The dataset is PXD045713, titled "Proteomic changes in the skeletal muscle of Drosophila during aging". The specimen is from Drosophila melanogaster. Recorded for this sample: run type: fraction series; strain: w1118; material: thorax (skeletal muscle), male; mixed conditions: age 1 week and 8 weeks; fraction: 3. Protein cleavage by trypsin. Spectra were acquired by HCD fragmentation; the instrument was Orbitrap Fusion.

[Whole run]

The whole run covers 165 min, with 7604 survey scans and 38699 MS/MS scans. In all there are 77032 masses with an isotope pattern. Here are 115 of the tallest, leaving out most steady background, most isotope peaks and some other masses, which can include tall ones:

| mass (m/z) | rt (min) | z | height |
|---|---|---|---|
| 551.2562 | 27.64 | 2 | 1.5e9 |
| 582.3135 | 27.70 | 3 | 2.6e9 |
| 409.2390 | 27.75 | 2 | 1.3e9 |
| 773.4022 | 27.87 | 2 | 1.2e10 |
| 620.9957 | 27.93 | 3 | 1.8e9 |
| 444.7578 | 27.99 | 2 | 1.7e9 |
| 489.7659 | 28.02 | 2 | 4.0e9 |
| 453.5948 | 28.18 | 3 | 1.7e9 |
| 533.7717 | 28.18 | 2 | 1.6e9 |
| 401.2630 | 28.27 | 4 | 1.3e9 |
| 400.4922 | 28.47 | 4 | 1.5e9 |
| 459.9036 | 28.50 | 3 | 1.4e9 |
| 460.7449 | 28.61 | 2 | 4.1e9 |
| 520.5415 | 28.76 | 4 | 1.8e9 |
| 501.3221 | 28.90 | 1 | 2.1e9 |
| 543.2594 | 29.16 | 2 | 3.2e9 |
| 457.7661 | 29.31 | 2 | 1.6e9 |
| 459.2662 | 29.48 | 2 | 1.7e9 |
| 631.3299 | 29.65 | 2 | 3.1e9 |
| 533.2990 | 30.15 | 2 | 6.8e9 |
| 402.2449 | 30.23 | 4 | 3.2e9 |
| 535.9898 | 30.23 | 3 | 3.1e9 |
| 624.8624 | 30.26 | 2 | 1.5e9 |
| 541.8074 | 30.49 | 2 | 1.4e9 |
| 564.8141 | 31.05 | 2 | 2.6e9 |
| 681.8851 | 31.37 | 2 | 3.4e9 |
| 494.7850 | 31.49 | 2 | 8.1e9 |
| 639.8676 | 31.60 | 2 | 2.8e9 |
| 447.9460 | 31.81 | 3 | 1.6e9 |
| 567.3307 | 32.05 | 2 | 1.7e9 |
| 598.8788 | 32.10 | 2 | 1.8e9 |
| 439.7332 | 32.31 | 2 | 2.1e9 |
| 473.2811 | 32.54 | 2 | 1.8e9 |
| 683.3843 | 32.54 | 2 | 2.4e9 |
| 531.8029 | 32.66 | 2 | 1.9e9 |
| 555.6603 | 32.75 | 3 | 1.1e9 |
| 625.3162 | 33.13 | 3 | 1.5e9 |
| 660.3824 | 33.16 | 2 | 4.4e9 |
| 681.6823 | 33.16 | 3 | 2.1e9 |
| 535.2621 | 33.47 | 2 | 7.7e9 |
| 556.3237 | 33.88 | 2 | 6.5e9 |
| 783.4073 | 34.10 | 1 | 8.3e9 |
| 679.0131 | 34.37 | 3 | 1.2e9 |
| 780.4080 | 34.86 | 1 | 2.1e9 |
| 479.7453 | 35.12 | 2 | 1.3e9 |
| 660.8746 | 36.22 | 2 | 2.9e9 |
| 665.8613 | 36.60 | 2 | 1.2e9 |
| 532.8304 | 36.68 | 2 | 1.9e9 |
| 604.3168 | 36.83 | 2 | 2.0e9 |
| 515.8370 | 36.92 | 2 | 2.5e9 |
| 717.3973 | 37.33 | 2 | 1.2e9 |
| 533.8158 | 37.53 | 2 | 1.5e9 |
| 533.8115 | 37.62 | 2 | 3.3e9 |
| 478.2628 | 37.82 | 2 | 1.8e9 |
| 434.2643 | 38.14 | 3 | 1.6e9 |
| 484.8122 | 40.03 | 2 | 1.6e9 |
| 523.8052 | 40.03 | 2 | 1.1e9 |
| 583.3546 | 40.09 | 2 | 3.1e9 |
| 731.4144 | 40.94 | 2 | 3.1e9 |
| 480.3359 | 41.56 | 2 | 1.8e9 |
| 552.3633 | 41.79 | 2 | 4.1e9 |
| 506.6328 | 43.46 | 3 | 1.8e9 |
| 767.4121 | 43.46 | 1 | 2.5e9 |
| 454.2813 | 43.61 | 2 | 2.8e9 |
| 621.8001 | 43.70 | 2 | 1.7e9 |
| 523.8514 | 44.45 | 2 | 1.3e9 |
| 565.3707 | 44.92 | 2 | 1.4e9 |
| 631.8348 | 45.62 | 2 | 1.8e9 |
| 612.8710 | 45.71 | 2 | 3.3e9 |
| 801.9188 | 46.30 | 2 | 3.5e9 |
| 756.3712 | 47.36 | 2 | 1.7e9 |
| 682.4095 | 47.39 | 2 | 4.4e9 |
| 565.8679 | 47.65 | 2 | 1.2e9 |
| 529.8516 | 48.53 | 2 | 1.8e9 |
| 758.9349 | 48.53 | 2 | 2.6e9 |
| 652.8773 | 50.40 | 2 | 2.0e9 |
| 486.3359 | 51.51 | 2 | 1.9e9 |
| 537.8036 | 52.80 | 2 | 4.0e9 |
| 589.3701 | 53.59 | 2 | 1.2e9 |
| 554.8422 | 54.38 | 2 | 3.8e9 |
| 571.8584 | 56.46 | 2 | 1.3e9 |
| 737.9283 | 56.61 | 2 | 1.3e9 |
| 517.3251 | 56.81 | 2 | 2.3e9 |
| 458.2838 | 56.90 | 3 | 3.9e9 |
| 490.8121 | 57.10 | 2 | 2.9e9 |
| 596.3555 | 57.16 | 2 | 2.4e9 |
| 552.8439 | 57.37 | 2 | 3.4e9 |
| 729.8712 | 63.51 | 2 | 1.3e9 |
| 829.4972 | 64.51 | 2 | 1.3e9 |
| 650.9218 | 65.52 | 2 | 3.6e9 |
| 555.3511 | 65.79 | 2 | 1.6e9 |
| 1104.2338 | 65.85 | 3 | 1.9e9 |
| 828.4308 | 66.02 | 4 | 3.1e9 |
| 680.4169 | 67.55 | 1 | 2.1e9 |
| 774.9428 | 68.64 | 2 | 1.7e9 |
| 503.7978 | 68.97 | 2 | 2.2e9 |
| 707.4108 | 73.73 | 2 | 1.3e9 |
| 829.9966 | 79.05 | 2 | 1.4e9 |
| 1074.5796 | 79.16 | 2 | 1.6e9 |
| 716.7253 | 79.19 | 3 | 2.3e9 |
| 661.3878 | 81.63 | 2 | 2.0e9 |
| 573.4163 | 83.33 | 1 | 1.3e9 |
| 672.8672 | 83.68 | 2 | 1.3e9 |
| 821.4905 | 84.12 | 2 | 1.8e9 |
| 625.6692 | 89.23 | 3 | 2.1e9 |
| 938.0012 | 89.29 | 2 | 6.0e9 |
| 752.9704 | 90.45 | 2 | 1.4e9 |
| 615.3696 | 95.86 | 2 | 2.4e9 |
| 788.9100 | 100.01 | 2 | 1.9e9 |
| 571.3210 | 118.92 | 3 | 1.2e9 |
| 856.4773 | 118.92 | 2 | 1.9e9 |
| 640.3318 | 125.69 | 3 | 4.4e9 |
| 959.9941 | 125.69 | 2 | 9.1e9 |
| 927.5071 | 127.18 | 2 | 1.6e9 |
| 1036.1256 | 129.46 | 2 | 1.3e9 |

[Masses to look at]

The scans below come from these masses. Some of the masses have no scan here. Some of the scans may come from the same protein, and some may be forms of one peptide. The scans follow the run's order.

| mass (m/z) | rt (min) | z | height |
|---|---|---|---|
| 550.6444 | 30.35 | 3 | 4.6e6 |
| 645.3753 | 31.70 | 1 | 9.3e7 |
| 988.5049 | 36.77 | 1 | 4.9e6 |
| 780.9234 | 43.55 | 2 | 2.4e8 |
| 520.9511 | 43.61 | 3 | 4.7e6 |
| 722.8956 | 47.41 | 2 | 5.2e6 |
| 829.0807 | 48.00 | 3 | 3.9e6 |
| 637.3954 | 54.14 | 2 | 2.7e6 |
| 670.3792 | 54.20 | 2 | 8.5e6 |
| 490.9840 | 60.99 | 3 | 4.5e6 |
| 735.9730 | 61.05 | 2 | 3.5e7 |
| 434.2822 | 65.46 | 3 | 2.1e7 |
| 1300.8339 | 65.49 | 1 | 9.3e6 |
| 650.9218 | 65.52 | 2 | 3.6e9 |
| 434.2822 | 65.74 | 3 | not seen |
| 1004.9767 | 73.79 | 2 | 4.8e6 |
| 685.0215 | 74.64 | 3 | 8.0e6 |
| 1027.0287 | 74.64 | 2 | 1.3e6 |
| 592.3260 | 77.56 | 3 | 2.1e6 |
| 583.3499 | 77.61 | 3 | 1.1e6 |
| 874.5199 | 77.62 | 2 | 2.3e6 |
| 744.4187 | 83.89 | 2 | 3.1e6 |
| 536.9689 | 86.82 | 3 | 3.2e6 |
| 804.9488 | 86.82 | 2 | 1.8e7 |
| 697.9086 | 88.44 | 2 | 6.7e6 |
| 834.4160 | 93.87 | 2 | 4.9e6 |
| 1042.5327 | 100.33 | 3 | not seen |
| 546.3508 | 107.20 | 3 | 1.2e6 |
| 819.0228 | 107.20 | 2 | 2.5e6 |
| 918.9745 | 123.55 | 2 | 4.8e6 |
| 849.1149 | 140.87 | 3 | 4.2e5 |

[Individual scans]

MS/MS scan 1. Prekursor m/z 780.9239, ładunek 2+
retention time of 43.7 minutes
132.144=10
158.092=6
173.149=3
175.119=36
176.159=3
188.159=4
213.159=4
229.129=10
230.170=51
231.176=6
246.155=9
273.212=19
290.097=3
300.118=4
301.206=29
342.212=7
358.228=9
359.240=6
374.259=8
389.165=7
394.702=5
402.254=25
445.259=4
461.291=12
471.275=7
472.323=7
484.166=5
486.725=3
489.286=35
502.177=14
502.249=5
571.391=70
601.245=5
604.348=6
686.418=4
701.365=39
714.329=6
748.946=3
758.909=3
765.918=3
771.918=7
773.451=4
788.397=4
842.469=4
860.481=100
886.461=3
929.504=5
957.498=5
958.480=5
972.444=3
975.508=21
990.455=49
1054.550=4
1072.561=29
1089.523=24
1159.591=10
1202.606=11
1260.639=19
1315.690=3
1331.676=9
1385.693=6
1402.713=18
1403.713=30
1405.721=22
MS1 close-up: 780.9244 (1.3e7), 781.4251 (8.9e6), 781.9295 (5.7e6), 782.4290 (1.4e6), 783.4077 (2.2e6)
Fragment annotation: 175.119 y1; 246.155 y2; 359.240 y3; 472.323 y4; 571.391 y5; 686.418 y6; 773.451 y7; 860.481 y8; 975.508 y9; 1072.561 y10; 1159.591 y11; 1260.639 y12; 301.206 b1; 402.254 b2; 489.286 b3; 701.365 b5; 788.397 b6; 990.455 b8; 1089.523 b9; 1202.606 b10; 1315.690 b11; 158.092 y1-NH3; 229.129 y2-NH3; 342.212 y3-NH3; 842.469 y8-H2O; 957.498 y9-H2O; 958.480 y9-NH3; 1054.550 y10-H2O; 471.275 b3-H2O; 972.444 b8-H2O; 273.212 a1; 374.259 a2; 461.291 a3; 771.918 parent-H2O^2; 213.159 VI internal; 290.097 DSS internal; 300.118 SPD internal; 389.165 SSDV internal; 502.177 PDSSD internal; 601.245 PDSSDV internal; 230.170 intact tag
Best candidate: [TMT6plex]-ATSPDSSDVIIAR [99%]

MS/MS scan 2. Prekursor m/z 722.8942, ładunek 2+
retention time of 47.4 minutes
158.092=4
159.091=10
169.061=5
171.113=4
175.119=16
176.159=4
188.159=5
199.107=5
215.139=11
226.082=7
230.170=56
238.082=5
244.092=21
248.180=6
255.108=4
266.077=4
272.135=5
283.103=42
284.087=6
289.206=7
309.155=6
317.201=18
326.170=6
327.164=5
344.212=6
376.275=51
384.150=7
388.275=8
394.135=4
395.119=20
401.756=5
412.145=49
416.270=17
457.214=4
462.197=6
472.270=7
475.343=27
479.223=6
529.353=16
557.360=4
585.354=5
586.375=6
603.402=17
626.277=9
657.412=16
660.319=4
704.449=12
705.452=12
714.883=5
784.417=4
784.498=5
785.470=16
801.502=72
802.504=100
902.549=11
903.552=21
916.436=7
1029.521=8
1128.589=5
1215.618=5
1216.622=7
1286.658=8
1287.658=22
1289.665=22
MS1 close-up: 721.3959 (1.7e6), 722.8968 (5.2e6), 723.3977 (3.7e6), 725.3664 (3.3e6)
Fragment annotation: 175.119 y1; 660.319 y5; 916.436 y7; 1029.521 y8; 1128.589 y9; 317.201 b1; 416.270 b2; 529.353 b3; 657.412 b4; 785.470 b5; 158.092 y1-NH3; 272.135 y2-NH3; 457.214 y4-NH3; 289.206 a1; 388.275 a2; 159.091 W immonium; 230.170 intact tag
Best candidate: [TMT6plex]-SVIQQWNANR [99%]

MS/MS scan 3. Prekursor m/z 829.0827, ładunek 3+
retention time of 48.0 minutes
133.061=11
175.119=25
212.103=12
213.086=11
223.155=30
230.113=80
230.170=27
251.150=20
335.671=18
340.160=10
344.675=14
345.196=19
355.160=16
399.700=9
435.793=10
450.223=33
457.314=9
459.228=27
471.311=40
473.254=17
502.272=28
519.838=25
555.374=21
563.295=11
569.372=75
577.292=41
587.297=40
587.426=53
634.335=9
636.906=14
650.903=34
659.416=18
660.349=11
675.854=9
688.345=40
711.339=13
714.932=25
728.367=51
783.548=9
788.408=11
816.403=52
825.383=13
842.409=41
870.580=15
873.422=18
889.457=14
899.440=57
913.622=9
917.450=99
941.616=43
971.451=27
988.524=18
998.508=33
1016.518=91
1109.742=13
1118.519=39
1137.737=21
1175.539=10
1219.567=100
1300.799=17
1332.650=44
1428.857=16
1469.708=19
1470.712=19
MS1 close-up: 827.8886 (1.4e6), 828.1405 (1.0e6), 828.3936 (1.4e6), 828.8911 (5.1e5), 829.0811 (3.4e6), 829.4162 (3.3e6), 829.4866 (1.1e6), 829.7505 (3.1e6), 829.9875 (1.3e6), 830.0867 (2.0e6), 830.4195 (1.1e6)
Fragment annotation: 175.119 y1; 502.272 y4; 728.367 y6; 842.409 y7; 971.451 y8; 1118.519 y9; 1219.567 y10; 1332.650 y11; 1469.708 y12; 899.440 y15^2; 345.196 b1; 473.254 b2; 587.297 b3; 688.345 b4; 816.403 b5; 917.450 b6; 1016.518 b7; 577.292 b8^2; 711.339 y6-NH3; 825.383 y7-NH3; 998.508 b7-H2O; 660.349 a4; 788.408 a5; 889.457 a6; 988.524 a7; 212.103 NP internal; 223.155 HI-CO internal; 230.113 TQ internal; 251.150 HI internal; 355.160 PEQ internal; 230.170 intact tag; 1470.712 y12+i
Best candidate: [TMT6plex]-DQNTQTVHITFENPEQAQR [99%]

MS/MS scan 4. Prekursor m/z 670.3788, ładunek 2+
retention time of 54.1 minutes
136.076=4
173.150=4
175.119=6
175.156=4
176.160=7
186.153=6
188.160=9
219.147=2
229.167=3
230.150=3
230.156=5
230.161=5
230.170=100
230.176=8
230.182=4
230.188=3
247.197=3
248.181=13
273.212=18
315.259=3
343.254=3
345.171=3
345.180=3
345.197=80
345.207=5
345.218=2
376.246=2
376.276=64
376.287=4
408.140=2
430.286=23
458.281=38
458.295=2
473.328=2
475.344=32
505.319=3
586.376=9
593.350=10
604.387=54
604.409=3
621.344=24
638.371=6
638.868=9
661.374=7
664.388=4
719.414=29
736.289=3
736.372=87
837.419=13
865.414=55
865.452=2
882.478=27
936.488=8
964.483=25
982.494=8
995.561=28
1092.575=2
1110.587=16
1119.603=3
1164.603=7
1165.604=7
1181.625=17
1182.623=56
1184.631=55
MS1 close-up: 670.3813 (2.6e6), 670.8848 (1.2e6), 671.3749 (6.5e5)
Fragment annotation: 376.276 y1; 475.344 y2; 604.387 y3; 719.414 y4; 882.478 y5; 995.561 y6; 345.197 b1; 458.281 b2; 621.344 b3; 736.372 b4; 865.414 b5; 964.483 b6; 586.376 y3-H2O; 865.452 y5-NH3; 430.286 a2; 593.350 a3; 837.419 a5; 936.488 a6; 661.374 parent-H2O^2; 408.140 YDE internal; 136.076 Y immonium; 230.170 intact tag
Best candidate: [TMT6plex]-DLYDEVK[TMT6plex] [99%]

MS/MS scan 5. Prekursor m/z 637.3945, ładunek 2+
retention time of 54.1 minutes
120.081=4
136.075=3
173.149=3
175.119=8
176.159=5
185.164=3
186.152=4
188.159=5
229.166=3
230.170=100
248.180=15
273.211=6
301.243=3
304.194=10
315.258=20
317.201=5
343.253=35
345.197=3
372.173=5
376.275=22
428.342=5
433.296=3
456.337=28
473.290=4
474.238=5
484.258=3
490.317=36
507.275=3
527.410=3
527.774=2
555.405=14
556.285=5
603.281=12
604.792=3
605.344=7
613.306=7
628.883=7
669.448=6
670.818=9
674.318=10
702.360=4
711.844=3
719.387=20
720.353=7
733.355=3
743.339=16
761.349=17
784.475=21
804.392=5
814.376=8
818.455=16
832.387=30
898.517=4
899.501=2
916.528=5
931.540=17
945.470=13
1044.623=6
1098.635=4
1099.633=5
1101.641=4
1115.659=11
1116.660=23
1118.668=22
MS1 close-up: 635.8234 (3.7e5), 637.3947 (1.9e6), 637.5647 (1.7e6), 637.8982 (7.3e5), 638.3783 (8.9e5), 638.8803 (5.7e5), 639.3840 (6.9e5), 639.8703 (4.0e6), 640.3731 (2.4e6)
Fragment annotation: 376.275 y1; 490.317 y2; 605.344 y3; 719.387 y4; 818.455 y5; 931.540 y6; 343.253 b1; 456.337 b2; 555.405 b3; 669.448 b4; 784.475 b5; 898.517 b6; 473.290 y2-NH3; 702.360 y4-NH3; 315.258 a1; 428.342 a2; 527.410 a3; 628.883 parent-NH3^2; 230.170 intact tag
Best candidate: [TMT6plex]-LLVNDNK[TMT6plex] [95%]

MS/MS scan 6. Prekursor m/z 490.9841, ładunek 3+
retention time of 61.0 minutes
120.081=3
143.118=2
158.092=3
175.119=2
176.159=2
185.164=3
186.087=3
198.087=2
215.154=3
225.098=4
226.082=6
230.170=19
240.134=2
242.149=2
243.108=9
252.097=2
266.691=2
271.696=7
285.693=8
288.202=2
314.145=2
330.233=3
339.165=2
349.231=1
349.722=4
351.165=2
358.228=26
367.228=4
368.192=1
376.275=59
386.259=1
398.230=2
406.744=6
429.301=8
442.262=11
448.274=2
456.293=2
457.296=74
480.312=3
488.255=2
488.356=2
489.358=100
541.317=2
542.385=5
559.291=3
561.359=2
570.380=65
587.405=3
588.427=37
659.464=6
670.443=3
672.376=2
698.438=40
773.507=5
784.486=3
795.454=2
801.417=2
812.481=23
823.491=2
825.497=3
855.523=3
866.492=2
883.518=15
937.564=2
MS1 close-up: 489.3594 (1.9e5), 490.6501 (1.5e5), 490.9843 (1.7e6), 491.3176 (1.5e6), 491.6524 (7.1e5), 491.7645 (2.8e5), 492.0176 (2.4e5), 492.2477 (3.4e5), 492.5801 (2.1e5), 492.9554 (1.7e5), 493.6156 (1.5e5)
Fragment annotation: 376.275 y1; 489.358 y2; 588.427 y3; 659.464 y4; 330.233 y4^2; 773.507 y5; 358.228 b1; 457.296 b2; 570.380 b3; 698.438 b4; 812.481 b5; 883.518 b6; 795.454 b5-NH3; 866.492 b6-NH3; 429.301 a2; 542.385 a3; 670.443 a4; 784.486 a5; 855.523 a6; 158.092 NA-CO internal; 186.087 NA internal; 242.149 IQ internal; 243.108 QN internal; 314.145 QNA internal; 230.170 intact tag
Best candidate: [TMT6plex]-QVIQNAVIK[TMT6plex] [99%]

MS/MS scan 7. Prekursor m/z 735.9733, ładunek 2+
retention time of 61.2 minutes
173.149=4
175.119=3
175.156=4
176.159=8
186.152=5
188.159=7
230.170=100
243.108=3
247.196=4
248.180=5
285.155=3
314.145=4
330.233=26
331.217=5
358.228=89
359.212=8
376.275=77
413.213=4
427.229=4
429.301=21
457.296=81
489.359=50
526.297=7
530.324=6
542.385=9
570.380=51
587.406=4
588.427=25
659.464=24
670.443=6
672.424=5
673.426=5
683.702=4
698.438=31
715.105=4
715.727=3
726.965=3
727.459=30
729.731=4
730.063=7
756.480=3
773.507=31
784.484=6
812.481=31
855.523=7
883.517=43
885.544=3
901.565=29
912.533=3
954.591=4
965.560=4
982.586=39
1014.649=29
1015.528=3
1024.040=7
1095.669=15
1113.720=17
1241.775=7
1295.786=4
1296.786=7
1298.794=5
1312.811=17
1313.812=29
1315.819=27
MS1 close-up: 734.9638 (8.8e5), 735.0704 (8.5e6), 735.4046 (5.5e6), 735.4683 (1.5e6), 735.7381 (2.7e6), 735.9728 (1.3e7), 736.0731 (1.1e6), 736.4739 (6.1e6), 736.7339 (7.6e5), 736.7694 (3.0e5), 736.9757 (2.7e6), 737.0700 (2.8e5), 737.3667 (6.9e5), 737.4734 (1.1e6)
The same neutral mass as scan 6, at another charge and at about the same time. Shared peaks include scan 6's b5, b6, y1, y2, y3, y4, y4^2 and y5.
Fragment annotation: 376.275 y1; 489.359 y2; 588.427 y3; 659.464 y4; 330.233 y4^2; 773.507 y5; 901.565 y6; 1014.649 y7; 1113.720 y8; 358.228 b1; 457.296 b2; 570.380 b3; 698.438 b4; 812.481 b5; 883.517 b6; 982.586 b7; 1095.669 b8; 756.480 y5-NH3; 965.560 b7-NH3; 429.301 a2; 542.385 a3; 670.443 a4; 784.484 a5; 855.523 a6; 954.591 a7; 726.965 parent-H2O^2; 727.459 parent-NH3^2; 243.108 QN internal; 285.155 NAV internal; 314.145 QNA internal; 413.213 QNAV internal; 427.229 IQNA internal; 230.170 intact tag
Best candidate: [TMT6plex]-QVIQNAVIK[TMT6plex] [99%]

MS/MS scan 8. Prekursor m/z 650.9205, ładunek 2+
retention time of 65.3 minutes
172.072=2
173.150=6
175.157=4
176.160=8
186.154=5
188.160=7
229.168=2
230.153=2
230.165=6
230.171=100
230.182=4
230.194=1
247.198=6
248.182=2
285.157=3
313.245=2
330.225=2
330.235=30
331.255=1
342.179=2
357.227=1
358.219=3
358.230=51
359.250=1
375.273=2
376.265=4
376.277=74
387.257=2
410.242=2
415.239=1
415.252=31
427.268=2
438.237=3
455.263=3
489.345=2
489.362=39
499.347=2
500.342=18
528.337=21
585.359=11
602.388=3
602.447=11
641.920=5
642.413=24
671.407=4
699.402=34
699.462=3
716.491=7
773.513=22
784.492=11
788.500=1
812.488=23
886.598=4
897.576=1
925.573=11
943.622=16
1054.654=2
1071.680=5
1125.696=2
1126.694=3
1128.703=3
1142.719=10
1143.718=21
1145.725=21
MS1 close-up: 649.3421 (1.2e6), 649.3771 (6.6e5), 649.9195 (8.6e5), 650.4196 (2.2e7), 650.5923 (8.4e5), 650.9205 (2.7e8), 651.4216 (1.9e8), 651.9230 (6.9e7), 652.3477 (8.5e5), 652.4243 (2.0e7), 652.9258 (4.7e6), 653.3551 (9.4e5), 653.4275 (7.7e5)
Fragment annotation: 376.277 y1; 489.362 y2; 602.447 y3; 716.491 y4; 773.513 y5; 387.257 y5^2; 886.598 y6; 943.622 y7; 358.230 b1; 415.252 b2; 528.337 b3; 585.359 b4; 699.402 b5; 812.488 b6; 925.573 b7; 359.250 y1-NH3; 699.462 y4-NH3; 330.235 a1; 500.342 a3; 671.407 a5; 784.492 a6; 897.576 a7; 641.920 parent-H2O^2; 642.413 parent-NH3^2; 172.072 GN internal; 285.157 LGN internal; 342.179 GLGN internal; 230.171 intact tag
Best candidate: [TMT6plex]-QGLGNIIK[TMT6plex] [99%]

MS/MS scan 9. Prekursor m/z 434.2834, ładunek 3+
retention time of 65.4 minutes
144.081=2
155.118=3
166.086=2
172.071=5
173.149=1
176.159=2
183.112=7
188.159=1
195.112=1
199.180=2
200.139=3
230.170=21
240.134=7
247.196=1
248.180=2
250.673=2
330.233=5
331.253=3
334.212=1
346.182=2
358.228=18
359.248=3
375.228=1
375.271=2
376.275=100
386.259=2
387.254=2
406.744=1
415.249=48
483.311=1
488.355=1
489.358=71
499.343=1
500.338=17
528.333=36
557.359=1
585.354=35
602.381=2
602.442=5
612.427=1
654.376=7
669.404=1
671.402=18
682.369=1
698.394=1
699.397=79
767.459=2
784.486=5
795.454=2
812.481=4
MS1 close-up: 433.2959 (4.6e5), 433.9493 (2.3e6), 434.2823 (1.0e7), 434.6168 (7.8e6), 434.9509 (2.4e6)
Same neutral mass as scan 8, in a different charge state and at about the same time. Shared peaks include scan 8's b3, b4, b5, b6, y1, y2, y3 and y5^2.
Fragment annotation: 376.275 y1; 489.358 y2; 602.442 y3; 387.254 y5^2; 358.228 b1; 415.249 b2; 528.333 b3; 585.354 b4; 699.397 b5; 812.481 b6; 359.248 y1-NH3; 682.369 b5-NH3; 795.454 b6-NH3; 330.233 a1; 500.338 a3; 557.359 a4; 671.402 a5; 784.486 a6; 172.071 GN internal; 230.170 intact tag
Best candidate: [TMT6plex]-QGLGNIIK[TMT6plex] [99%]

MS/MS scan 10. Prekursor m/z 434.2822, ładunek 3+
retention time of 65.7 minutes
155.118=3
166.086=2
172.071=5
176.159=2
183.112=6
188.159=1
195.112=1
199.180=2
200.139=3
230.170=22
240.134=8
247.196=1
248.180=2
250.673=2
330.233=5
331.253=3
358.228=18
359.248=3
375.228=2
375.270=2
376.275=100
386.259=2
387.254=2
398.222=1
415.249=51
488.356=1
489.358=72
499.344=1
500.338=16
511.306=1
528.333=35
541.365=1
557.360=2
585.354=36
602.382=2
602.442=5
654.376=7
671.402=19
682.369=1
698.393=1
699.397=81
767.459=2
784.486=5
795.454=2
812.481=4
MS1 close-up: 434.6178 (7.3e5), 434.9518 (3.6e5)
Same neutral mass as scan 8, at another charge and at about the same time. The peaks in common include scan 8's b3, b4, b5, b6, y1, y2, y3 and y5^2.
Fragment annotation: 376.275 y1; 489.358 y2; 602.442 y3; 387.254 y5^2; 358.228 b1; 415.249 b2; 528.333 b3; 585.354 b4; 699.397 b5; 812.481 b6; 359.248 y1-NH3; 398.222 b2-NH3; 511.306 b3-NH3; 682.369 b5-NH3; 795.454 b6-NH3; 330.233 a1; 500.338 a3; 557.360 a4; 671.402 a5; 784.486 a6; 172.071 GN internal; 230.170 intact tag
Best candidate: [TMT6plex]-QGLGNIIK[TMT6plex] [99%]

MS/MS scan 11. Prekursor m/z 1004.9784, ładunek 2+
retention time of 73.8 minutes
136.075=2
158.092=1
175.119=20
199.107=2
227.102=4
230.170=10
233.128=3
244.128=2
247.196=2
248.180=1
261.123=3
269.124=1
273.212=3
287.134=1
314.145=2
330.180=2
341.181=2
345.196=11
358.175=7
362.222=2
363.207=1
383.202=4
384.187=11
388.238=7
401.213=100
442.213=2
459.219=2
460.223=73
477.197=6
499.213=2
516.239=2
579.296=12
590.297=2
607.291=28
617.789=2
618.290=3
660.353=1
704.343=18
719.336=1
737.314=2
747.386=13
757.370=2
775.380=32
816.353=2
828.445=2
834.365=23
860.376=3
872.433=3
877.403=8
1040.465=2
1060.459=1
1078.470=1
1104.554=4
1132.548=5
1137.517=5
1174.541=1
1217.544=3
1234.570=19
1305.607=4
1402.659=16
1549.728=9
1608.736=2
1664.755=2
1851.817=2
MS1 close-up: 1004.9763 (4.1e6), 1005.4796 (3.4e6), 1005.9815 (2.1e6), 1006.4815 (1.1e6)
Fragment annotation: 175.119 y1; 401.213 y3; 516.239 y4; 877.403 y7; 1040.465 y8; 1137.517 y9; 1234.570 y10; 617.789 y10^2; 1305.607 y11; 1402.659 y12; 1549.728 y13; 1664.755 y14; 345.196 b1; 460.223 b2; 607.291 b3; 704.343 b4; 775.380 b5; 872.433 b6; 1132.548 b8; 1608.736 b12; 158.092 y1-NH3; 287.134 y2-NH3; 383.202 y3-H2O; 384.187 y3-NH3; 499.213 y4-NH3; 860.376 y7-NH3; 1217.544 y10-NH3; 442.213 b2-H2O; 757.370 b5-H2O; 579.296 a3; 747.386 a5; 1104.554 a8; 199.107 PE-CO internal; 227.102 PE internal; 233.128 PY-CO internal; 261.123 PY internal; 358.175 PPY internal; 477.197 PYTD internal; 618.290 PPYPY internal; 719.336 PPYPYT internal; 737.314 PYPYTD internal; 136.075 Y immonium; 230.170 intact tag
Best candidate: [TMT6plex]-DDFPAPPYPYTDPER [99%]

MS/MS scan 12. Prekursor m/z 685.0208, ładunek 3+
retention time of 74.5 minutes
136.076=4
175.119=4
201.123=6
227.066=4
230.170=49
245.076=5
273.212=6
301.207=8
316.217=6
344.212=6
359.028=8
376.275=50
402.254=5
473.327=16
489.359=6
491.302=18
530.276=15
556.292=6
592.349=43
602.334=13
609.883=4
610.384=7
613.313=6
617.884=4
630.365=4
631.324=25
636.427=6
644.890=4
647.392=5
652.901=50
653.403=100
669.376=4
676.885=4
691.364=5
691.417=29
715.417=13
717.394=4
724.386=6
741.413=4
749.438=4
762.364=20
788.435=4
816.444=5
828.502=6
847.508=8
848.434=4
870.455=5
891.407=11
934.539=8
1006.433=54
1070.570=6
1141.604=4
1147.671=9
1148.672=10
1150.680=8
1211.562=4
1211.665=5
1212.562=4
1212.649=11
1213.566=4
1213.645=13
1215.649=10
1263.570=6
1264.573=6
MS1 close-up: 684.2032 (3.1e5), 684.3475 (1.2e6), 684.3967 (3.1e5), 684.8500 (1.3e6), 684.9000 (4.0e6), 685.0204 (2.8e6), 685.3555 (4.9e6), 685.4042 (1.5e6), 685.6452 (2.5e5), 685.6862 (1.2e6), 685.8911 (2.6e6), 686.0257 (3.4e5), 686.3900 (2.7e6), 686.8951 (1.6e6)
Fragment annotation: 376.275 y1; 491.302 y2; 592.349 y3; 691.417 y4; 847.508 y6; 934.539 y7; 301.207 b1; 530.276 b3; 631.324 b4; 762.364 b5; 891.407 b6; 1006.433 b7; 1263.570 b10; 613.313 b4-H2O; 273.212 a1; 230.170 intact tag; 1264.573 b10+i
Best candidate: [TMT6plex]-ANDTMEDISGVVTDK[TMT6plex] [99%]

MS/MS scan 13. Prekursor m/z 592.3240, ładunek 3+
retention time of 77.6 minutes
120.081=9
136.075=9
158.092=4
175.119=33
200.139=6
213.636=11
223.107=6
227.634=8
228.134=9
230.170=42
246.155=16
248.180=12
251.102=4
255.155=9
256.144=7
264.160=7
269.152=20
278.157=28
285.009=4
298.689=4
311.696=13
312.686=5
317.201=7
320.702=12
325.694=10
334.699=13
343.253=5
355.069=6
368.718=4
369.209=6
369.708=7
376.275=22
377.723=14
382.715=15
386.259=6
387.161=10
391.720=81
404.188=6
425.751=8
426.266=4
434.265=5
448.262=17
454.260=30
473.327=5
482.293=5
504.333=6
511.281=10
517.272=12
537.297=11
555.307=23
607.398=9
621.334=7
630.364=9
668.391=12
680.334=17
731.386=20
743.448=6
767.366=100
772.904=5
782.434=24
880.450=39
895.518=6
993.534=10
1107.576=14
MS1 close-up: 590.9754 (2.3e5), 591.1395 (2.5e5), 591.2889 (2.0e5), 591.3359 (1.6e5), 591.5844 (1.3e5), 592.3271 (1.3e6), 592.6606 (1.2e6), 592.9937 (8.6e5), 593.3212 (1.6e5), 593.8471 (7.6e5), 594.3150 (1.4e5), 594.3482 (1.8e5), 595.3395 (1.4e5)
Fragment annotation: 175.119 y1; 404.188 y3; 517.272 y4; 680.334 y5; 767.366 y6; 880.450 y7; 993.534 y8; 1107.576 y9; 317.201 b1; 454.260 b2; 227.634 b2^2; 555.307 b3; 278.157 b3^2; 668.391 b4; 334.699 b4^2; 782.434 b5; 391.720 b5^2; 895.518 b6; 448.262 b6^2; 158.092 y1-NH3; 387.161 y3-NH3; 537.297 b3-H2O; 269.152 b3-H2O^2; 325.694 b4-H2O^2; 382.715 b5-H2O^2; 621.334 b9-NH3^2; 426.266 a2; 200.139 LN-CO internal; 223.107 SY-CO internal; 228.134 LN internal; 251.102 SY internal; 136.075 Y immonium; 230.170 intact tag
Best candidate: [TMT6plex]-SHTLNLISYINDR [99%]

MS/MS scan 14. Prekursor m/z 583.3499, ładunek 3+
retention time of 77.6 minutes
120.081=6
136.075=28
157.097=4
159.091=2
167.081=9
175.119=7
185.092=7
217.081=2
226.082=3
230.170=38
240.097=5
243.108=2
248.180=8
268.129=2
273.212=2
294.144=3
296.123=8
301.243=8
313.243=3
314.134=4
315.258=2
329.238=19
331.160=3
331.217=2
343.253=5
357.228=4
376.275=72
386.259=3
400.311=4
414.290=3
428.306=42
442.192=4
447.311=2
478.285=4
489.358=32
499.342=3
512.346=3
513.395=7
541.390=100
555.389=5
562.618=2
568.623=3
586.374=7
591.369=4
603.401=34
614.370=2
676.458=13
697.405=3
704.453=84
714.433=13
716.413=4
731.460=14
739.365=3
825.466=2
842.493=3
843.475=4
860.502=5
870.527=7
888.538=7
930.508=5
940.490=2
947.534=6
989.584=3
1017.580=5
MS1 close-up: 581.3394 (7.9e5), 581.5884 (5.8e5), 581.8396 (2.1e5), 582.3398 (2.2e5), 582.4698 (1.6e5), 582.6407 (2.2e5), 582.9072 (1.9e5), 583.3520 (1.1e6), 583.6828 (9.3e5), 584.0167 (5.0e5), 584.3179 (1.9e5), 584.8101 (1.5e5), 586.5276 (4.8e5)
Fragment annotation: 376.275 y1; 489.358 y2; 603.401 y3; 731.460 y4; 860.502 y5; 947.534 y6; 329.238 b1; 428.306 b2; 541.390 b3; 704.453 b4; 888.538 b6; 1017.580 b7; 586.374 y3-NH3; 714.433 y4-NH3; 842.493 y5-H2O; 843.475 y5-NH3; 930.508 y6-NH3; 870.527 b6-H2O; 301.243 a1; 400.311 a2; 513.395 a3; 676.458 a4; 989.584 a7; 157.097 PS-CO internal; 167.081 PS-H2O internal; 185.092 PS internal; 217.081 SE internal; 243.108 QN internal; 296.123 PSE-H2O internal; 314.134 PSE internal; 442.192 PSEQ internal; 136.075 Y immonium; 230.170 intact tag
Best candidate: [TMT6plex]-VVLYPSEQNLK[TMT6plex] [99%]

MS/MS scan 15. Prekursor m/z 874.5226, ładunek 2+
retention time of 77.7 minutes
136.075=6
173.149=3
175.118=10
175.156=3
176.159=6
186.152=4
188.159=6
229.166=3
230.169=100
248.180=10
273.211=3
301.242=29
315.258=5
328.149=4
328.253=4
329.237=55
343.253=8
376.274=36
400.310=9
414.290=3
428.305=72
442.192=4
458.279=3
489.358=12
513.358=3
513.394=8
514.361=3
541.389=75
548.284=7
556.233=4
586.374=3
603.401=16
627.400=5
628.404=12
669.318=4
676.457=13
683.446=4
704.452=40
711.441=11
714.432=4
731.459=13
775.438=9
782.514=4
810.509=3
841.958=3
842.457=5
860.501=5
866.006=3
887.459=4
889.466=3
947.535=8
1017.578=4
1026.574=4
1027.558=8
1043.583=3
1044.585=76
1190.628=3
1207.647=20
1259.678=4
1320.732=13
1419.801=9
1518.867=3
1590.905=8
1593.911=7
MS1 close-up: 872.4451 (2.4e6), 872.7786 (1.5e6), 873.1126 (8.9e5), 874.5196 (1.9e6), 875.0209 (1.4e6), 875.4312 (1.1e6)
Same neutral mass as scan 14, in a different charge state and at about the same time. Recurring here: that scan's b4, b7, y1, y2, y3, y4, y5 and y6.
Fragment annotation: 376.274 y1; 489.358 y2; 603.401 y3; 731.459 y4; 860.501 y5; 947.535 y6; 1044.585 y7; 1207.647 y8; 1320.732 y9; 1419.801 y10; 329.237 b1; 428.305 b2; 541.389 b3; 704.452 b4; 1017.578 b7; 1259.678 b9; 586.374 y3-NH3; 714.432 y4-NH3; 1026.574 y7-H2O; 1027.558 y7-NH3; 1190.628 y8-NH3; 301.242 a1; 400.310 a2; 513.394 a3; 676.457 a4; 866.006 parent-NH3^2; 442.192 PSEQ internal; 556.233 PSEQN internal; 669.318 PSEQNL internal; 136.075 Y immonium; 230.169 intact tag
Best candidate: [TMT6plex]-VVLYPSEQNLK[TMT6plex] [99%]

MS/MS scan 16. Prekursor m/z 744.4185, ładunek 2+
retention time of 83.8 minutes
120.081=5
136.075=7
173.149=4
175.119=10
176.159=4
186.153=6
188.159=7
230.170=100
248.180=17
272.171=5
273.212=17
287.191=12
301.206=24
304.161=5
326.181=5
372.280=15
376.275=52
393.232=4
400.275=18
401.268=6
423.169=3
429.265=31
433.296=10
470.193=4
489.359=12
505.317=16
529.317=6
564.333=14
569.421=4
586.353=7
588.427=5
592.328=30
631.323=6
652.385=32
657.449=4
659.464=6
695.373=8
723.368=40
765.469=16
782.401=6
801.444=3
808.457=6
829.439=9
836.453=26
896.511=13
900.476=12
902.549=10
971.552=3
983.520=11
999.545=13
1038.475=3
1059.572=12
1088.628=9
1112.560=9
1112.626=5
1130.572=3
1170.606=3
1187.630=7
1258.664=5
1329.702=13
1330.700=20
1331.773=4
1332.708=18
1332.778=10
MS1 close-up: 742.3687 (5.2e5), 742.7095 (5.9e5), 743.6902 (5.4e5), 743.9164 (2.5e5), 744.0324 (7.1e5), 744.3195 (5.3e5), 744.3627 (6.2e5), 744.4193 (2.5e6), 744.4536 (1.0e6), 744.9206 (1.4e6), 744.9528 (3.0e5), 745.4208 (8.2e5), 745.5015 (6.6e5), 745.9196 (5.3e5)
Fragment annotation: 376.275 y1; 505.317 y2; 652.385 y3; 765.469 y4; 896.511 y5; 1059.572 y6; 1187.630 y7; 301.206 b1; 429.265 b2; 592.328 b3; 723.368 b4; 836.453 b5; 983.520 b6; 1112.560 b7; 1170.606 y7-NH3; 273.212 a1; 401.268 a2; 564.333 a3; 695.373 a4; 808.457 a5; 423.169 QYM internal; 120.081 F immonium; 136.075 Y immonium; 230.170 intact tag
Best candidate: [TMT6plex]-AQYMIFEK[TMT6plex] [99%]

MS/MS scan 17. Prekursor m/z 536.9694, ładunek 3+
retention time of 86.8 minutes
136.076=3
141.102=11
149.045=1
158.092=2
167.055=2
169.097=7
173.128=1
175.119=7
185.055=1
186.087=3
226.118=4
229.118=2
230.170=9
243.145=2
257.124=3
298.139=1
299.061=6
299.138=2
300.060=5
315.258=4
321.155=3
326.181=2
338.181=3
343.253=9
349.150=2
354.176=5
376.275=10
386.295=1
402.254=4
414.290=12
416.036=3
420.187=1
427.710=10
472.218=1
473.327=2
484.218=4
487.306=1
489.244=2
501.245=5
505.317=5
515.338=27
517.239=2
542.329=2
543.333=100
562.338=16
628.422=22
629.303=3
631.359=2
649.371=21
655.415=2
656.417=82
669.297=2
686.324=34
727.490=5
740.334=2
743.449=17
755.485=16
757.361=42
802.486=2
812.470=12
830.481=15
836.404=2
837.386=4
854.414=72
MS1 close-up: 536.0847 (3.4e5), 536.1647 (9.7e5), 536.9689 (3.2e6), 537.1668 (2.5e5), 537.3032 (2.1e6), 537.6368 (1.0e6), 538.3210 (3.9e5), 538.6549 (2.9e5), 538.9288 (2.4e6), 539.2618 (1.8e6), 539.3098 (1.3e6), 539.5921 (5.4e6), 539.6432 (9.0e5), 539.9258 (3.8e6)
Fragment annotation: 175.119 y1; 338.181 y2; 501.245 y3; 629.303 y4; 686.324 y5; 757.361 y6; 854.414 y7; 427.710 y7^2; 343.253 b1; 414.290 b2; 543.333 b3; 656.417 b4; 755.485 b5; 158.092 y1-NH3; 321.155 y2-NH3; 484.218 y3-NH3; 669.297 y5-NH3; 740.334 y6-NH3; 837.386 y7-NH3; 315.258 a1; 386.295 a2; 515.338 a3; 628.422 a4; 727.490 a5; 141.102 PA-CO internal; 169.097 PA internal; 186.087 GQ internal; 226.118 PAG internal; 257.124 AGQ internal; 349.150 GQY internal; 354.176 PAGQ internal; 420.187 AGQY internal; 517.239 PAGQY internal; 136.076 Y immonium; 230.170 intact tag
Best candidate: [TMT6plex]-LAELVPAGQYYR [99%]

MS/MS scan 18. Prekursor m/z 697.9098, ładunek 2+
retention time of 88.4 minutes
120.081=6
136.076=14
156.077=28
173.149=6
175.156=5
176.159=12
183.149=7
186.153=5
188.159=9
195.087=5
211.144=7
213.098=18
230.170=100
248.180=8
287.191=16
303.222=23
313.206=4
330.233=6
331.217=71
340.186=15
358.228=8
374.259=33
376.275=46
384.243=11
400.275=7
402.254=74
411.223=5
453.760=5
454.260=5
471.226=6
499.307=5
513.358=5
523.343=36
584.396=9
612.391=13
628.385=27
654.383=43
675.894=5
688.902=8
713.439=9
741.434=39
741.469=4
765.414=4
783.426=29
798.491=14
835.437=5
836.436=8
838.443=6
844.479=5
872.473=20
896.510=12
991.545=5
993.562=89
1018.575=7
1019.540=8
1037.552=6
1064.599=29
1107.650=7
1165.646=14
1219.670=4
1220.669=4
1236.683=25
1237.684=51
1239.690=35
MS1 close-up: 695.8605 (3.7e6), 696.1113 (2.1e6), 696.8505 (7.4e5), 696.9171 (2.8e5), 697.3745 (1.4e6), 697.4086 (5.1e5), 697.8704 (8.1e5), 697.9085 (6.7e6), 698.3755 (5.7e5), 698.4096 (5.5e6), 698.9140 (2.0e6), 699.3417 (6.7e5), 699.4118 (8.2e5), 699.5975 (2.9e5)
Fragment annotation: 376.275 y1; 523.343 y2; 654.383 y3; 783.426 y4; 896.510 y5; 993.562 y6; 1064.599 y7; 331.217 b1; 402.254 b2; 499.307 b3; 612.391 b4; 741.434 b5; 872.473 b6; 1019.540 b7; 765.414 y4-H2O; 384.243 b2-H2O; 303.222 a1; 374.259 a2; 584.396 a4; 713.439 a5; 844.479 a6; 991.545 a7; 688.902 parent-H2O^2; 183.149 PL-CO internal; 211.144 PL internal; 340.186 PLE internal; 411.223 APLE internal; 471.226 PLEM internal; 120.081 F immonium; 230.170 intact tag
Best candidate: [TMT6plex]-TAPLEMFK[TMT6plex] [99%]

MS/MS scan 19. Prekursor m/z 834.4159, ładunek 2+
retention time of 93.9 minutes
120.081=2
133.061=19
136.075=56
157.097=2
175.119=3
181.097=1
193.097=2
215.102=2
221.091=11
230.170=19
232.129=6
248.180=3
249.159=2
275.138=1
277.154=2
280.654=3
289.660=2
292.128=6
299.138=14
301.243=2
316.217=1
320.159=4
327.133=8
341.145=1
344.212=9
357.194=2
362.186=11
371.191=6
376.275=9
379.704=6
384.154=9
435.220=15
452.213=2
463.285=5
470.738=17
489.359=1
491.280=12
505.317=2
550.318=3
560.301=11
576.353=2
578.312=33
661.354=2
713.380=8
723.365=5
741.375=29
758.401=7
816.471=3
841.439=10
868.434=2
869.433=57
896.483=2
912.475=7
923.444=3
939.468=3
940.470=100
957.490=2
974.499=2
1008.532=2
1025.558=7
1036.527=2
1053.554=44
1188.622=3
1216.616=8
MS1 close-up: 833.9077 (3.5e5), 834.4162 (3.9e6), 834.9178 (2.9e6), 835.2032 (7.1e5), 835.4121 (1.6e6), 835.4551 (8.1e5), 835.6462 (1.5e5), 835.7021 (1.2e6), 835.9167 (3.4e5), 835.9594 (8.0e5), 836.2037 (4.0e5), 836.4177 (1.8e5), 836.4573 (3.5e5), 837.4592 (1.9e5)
Fragment annotation: 133.061 y1; 232.129 y2; 452.213 y4; 344.212 b1; 491.280 b2; 578.312 b3; 741.375 b4; 869.433 b5; 940.470 b6; 1053.554 b7; 1216.616 b8; 215.102 y2-NH3; 560.301 b3-H2O; 723.365 b4-H2O; 923.444 b6-NH3; 1036.527 b7-NH3; 316.217 a1; 463.285 a2; 550.318 a3; 713.380 a4; 841.439 a5; 912.475 a6; 1025.558 a7; 1188.622 a8; 157.097 GV internal; 193.097 YG-CO internal; 221.091 YG internal; 249.159 LY-CO internal; 277.154 LY internal; 292.128 YQ internal; 299.138 YY-CO internal; 320.159 YGV internal; 327.133 YY internal; 384.154 YYG internal; 120.081 F immonium; 136.075 Y immonium; 230.170 intact tag
Best candidate: [TMT6plex]-NFSYQALYYGVN [99%]

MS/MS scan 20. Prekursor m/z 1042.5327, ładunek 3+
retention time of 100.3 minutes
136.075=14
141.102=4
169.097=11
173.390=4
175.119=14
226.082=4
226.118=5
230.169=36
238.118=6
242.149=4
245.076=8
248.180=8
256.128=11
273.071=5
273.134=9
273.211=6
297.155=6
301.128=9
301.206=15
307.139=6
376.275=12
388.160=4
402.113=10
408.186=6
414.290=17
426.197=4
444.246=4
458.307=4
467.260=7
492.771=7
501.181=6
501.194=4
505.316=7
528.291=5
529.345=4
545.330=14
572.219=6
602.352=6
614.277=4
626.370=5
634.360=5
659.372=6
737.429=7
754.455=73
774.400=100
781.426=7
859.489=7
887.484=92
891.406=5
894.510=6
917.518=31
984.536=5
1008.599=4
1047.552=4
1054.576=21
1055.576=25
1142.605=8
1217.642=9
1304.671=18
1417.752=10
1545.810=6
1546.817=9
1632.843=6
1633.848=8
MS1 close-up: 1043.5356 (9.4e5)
Fragment annotation: 175.119 y1; 458.307 y4; 529.345 y5; 754.455 y7; 917.518 y8; 1054.576 y9; 1217.642 y10; 1304.671 y11; 1417.752 y12; 1545.810 y14; 1632.843 y15; 301.206 b1; 414.290 b2; 545.330 b3; 602.352 b4; 659.372 b5; 774.400 b6; 887.484 b7; 984.536 b8; 1055.576 b9; 1142.605 b10; 737.429 y7-NH3; 273.211 a1; 859.489 a7; 141.102 PA-CO internal; 169.097 PA internal; 226.118 PQ internal; 238.118 PAS-H2O internal; 242.149 GAL internal; 256.128 PAS internal; 273.134 YH-CO internal; 297.155 PQA internal; 301.128 YH internal; 388.160 SYH internal; 467.260 PQAGL internal; 136.075 Y immonium; 230.169 intact tag; 1546.817 y14+i; 1633.848 y15+i
Best candidate: [TMT6plex]-ALMGGDLPASSTYSGALSYHYPQAGLIR [99%]

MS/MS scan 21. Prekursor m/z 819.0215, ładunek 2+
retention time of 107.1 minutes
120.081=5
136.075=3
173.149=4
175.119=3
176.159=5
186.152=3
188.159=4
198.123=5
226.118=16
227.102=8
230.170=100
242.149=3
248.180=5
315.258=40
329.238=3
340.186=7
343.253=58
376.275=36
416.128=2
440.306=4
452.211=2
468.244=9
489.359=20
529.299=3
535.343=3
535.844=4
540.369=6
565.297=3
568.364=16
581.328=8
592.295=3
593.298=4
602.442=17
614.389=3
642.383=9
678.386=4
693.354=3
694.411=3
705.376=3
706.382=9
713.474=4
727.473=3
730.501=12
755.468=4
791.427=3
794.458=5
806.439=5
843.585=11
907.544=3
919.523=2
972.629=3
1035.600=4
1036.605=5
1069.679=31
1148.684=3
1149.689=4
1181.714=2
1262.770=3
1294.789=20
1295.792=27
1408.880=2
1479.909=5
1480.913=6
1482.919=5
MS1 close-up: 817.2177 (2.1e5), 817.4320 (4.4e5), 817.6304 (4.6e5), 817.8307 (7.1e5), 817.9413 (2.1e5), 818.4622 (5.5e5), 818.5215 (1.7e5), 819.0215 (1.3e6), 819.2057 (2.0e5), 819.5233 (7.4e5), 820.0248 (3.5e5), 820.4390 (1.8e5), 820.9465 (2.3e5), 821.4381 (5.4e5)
Fragment annotation: 376.275 y1; 489.359 y2; 602.442 y3; 730.501 y4; 843.585 y5; 972.629 y6; 1069.679 y7; 535.343 y7^2; 1294.789 y9; 343.253 b1; 440.306 b2; 568.364 b3; 794.458 b5; 907.544 b6; 1035.600 b7; 1148.684 b8; 713.474 y4-NH3; 315.258 a1; 540.369 a3; 198.123 PQ-CO internal; 226.118 PQ internal; 227.102 PE internal; 242.149 LQ internal; 340.186 PEL internal; 452.211 PQPE internal; 468.244 QPEL internal; 565.297 PQPEL internal; 581.328 PELQL internal; 693.354 PQPELQ internal; 694.411 PELQLI internal; 230.170 intact tag; 535.844 y7^2+i; 1036.605 b7+i; 1149.689 b8+i; 1295.792 y9+i
Best candidate: [TMT6plex]-LPQPELQLIK[TMT6plex] [99%]

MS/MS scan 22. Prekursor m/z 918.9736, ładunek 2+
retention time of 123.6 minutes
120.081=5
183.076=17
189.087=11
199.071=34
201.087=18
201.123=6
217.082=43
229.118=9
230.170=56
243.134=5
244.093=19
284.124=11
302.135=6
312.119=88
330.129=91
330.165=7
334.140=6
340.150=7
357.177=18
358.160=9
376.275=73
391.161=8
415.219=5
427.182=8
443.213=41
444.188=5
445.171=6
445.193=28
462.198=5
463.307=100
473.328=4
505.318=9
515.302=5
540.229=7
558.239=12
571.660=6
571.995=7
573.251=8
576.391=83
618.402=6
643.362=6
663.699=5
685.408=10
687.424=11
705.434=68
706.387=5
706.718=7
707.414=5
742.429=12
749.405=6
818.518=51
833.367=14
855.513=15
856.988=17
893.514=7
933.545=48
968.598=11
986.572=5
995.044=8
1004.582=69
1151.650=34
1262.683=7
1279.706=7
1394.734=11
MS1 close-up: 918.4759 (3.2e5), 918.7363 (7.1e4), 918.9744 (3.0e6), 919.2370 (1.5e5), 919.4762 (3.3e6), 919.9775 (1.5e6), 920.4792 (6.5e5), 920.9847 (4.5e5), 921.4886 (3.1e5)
Fragment annotation: 376.275 y1; 463.307 y2; 576.391 y3; 705.434 y4; 818.518 y5; 933.545 y6; 1004.582 y7; 1151.650 y8; 1279.706 y9; 1394.734 y10; 201.087 b2; 330.129 b3; 443.213 b4; 558.239 b5; 833.367 b7; 687.424 y4-H2O; 986.572 y7-H2O; 1262.683 y9-NH3; 183.076 b2-H2O; 312.119 b3-H2O; 540.229 b5-H2O; 302.135 a3; 415.219 a4; 189.087 SE-CO internal; 199.071 SE-H2O internal; 201.123 LS internal; 217.082 SE internal; 229.118 LD internal; 243.134 EL internal; 244.093 DQ internal; 330.165 SEL internal; 334.140 FAD internal; 340.150 ELD-H2O internal; 357.177 LDQ internal; 358.160 ELD internal; 391.161 DQF internal; 445.193 SELD internal; 462.198 DQFA internal; 120.081 F immonium; 230.170 intact tag
Best candidate: [Acetyl]-ASELDQFADLELSK[TMT6plex] [99%]

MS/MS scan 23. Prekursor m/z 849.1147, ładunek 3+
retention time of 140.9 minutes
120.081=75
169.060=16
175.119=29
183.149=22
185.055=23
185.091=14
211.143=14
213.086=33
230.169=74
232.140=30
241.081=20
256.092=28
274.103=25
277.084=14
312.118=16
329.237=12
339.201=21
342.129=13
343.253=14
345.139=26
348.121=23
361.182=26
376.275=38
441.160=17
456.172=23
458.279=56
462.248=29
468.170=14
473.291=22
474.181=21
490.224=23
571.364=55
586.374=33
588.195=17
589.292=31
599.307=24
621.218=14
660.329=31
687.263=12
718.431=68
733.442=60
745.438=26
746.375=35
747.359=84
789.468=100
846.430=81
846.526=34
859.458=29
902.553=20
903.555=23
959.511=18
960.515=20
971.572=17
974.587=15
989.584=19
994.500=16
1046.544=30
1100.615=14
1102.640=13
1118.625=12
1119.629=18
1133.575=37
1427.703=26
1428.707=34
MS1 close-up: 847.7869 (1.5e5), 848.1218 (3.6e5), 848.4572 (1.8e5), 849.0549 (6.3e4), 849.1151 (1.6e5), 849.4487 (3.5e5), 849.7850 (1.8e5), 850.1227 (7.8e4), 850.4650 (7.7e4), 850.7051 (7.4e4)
Fragment annotation: 175.119 y1; 462.248 y4; 599.307 y5; 746.375 y6; 859.458 y7; 1427.703 y12; 343.253 b1; 458.279 b2; 571.364 b3; 718.431 b4; 789.468 b5; 902.553 b6; 989.584 b7; 1118.625 b8; 971.572 b7-H2O; 1100.615 b8-H2O; 342.129 EPD internal; 456.172 PDEN internal; 120.081 F immonium; 230.169 intact tag; 903.555 b6+i; 1428.707 y12+i
Best candidate: [TMT6plex]-LDLFALSEPDENLLFHGVMR [99%]

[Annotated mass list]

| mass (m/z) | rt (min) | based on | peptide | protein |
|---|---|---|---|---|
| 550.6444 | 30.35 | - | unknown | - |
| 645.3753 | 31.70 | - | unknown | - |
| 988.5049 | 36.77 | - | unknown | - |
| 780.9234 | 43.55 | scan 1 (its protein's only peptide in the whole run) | [TMT6plex]-ATSPDSSDVIIAR | Cpr49Ae (rests on one peptide) |
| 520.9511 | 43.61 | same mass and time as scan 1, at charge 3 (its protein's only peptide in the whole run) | [TMT6plex]-ATSPDSSDVIIAR | Cpr49Ae (rests on one peptide) |
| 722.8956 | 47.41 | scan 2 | [TMT6plex]-SVIQQWNANR | cno |
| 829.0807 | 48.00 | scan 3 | [TMT6plex]-DQNTQTVHITFENPEQAQR | Imp |
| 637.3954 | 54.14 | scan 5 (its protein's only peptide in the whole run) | [TMT6plex]-LLVNDNK[TMT6plex] | fliI (rests on one peptide) |
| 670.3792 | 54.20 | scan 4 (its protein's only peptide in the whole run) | [TMT6plex]-DLYDEVK[TMT6plex] | NHP2 (rests on one peptide) |
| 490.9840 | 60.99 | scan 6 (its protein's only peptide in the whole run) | [TMT6plex]-QVIQNAVIK[TMT6plex] | GCS2alpha (rests on one peptide) |
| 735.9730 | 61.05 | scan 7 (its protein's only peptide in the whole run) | [TMT6plex]-QVIQNAVIK[TMT6plex] | GCS2alpha (rests on one peptide) |
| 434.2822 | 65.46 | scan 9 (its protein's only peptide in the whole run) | [TMT6plex]-QGLGNIIK[TMT6plex] | ATPsynG (rests on one peptide) |
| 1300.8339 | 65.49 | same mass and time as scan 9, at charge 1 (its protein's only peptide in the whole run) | [TMT6plex]-QGLGNIIK[TMT6plex] | ATPsynG (rests on one peptide) |
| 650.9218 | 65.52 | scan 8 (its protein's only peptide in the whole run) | [TMT6plex]-QGLGNIIK[TMT6plex] | ATPsynG (rests on one peptide) |
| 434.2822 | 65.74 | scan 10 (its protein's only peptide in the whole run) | [TMT6plex]-QGLGNIIK[TMT6plex] | ATPsynG (rests on one peptide) |
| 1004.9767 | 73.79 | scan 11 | [TMT6plex]-DDFPAPPYPYTDPER | Unc-115a |
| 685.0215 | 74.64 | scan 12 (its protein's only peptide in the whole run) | [TMT6plex]-ANDTMEDISGVVTDK[TMT6plex] | Lpin (rests on one peptide) |
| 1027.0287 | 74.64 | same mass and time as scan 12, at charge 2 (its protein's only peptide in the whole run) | [TMT6plex]-ANDTMEDISGVVTDK[TMT6plex] | Lpin (rests on one peptide) |
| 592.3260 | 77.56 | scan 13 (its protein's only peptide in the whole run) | [TMT6plex]-SHTLNLISYINDR | Rtf1 (rests on one peptide) |
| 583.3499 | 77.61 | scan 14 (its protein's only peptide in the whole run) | [TMT6plex]-VVLYPSEQNLK[TMT6plex] | Thg (rests on one peptide) |
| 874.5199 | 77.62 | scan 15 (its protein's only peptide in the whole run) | [TMT6plex]-VVLYPSEQNLK[TMT6plex] | Thg (rests on one peptide) |
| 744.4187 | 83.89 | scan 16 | [TMT6plex]-AQYMIFEK[TMT6plex] | Imp |
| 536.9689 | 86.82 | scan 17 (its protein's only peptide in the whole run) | [TMT6plex]-LAELVPAGQYYR | trsn (rests on one peptide) |
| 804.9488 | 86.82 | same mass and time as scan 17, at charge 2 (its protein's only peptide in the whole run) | [TMT6plex]-LAELVPAGQYYR | trsn (rests on one peptide) |
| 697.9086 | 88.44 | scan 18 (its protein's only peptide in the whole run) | [TMT6plex]-TAPLEMFK[TMT6plex] | Vps16B (rests on one peptide) |
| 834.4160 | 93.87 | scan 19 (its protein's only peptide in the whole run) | [TMT6plex]-NFSYQALYYGVN | GEO07745p1 (Q9VWT7) (rests on one peptide) |
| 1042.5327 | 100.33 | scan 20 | [TMT6plex]-ALMGGDLPASSTYSGALSYHYPQAGLIR | Unc-115a |
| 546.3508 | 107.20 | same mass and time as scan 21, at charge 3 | [TMT6plex]-LPQPELQLIK[TMT6plex] | cno |
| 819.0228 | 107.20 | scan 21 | [TMT6plex]-LPQPELQLIK[TMT6plex] | cno |
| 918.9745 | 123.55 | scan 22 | [Acetyl]-ASELDQFADLELSK[TMT6plex] | Imp |
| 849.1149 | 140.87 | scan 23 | [TMT6plex]-LDLFALSEPDENLLFHGVMR | cno |

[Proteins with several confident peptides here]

- Scans 2, 21 and 23: 3 peptides of LD24616p (cno, Q95TT5). These scans cover residues 15-44 and 1005-1014 of its 2051 residues.
- Scans 3, 16 and 22: 3 peptides of IGF-II mRNA-binding protein, isoform L (Imp, M9NF14). These scans cover residues 2-15, 78-96 and 432-439 of its 638 residues.
- Scans 11 and 20: 2 peptides of Uncoordinated 115a, isoform B (Unc-115a, E1JIH3). These scans cover residues 520-534 and 739-766 of its 844 residues.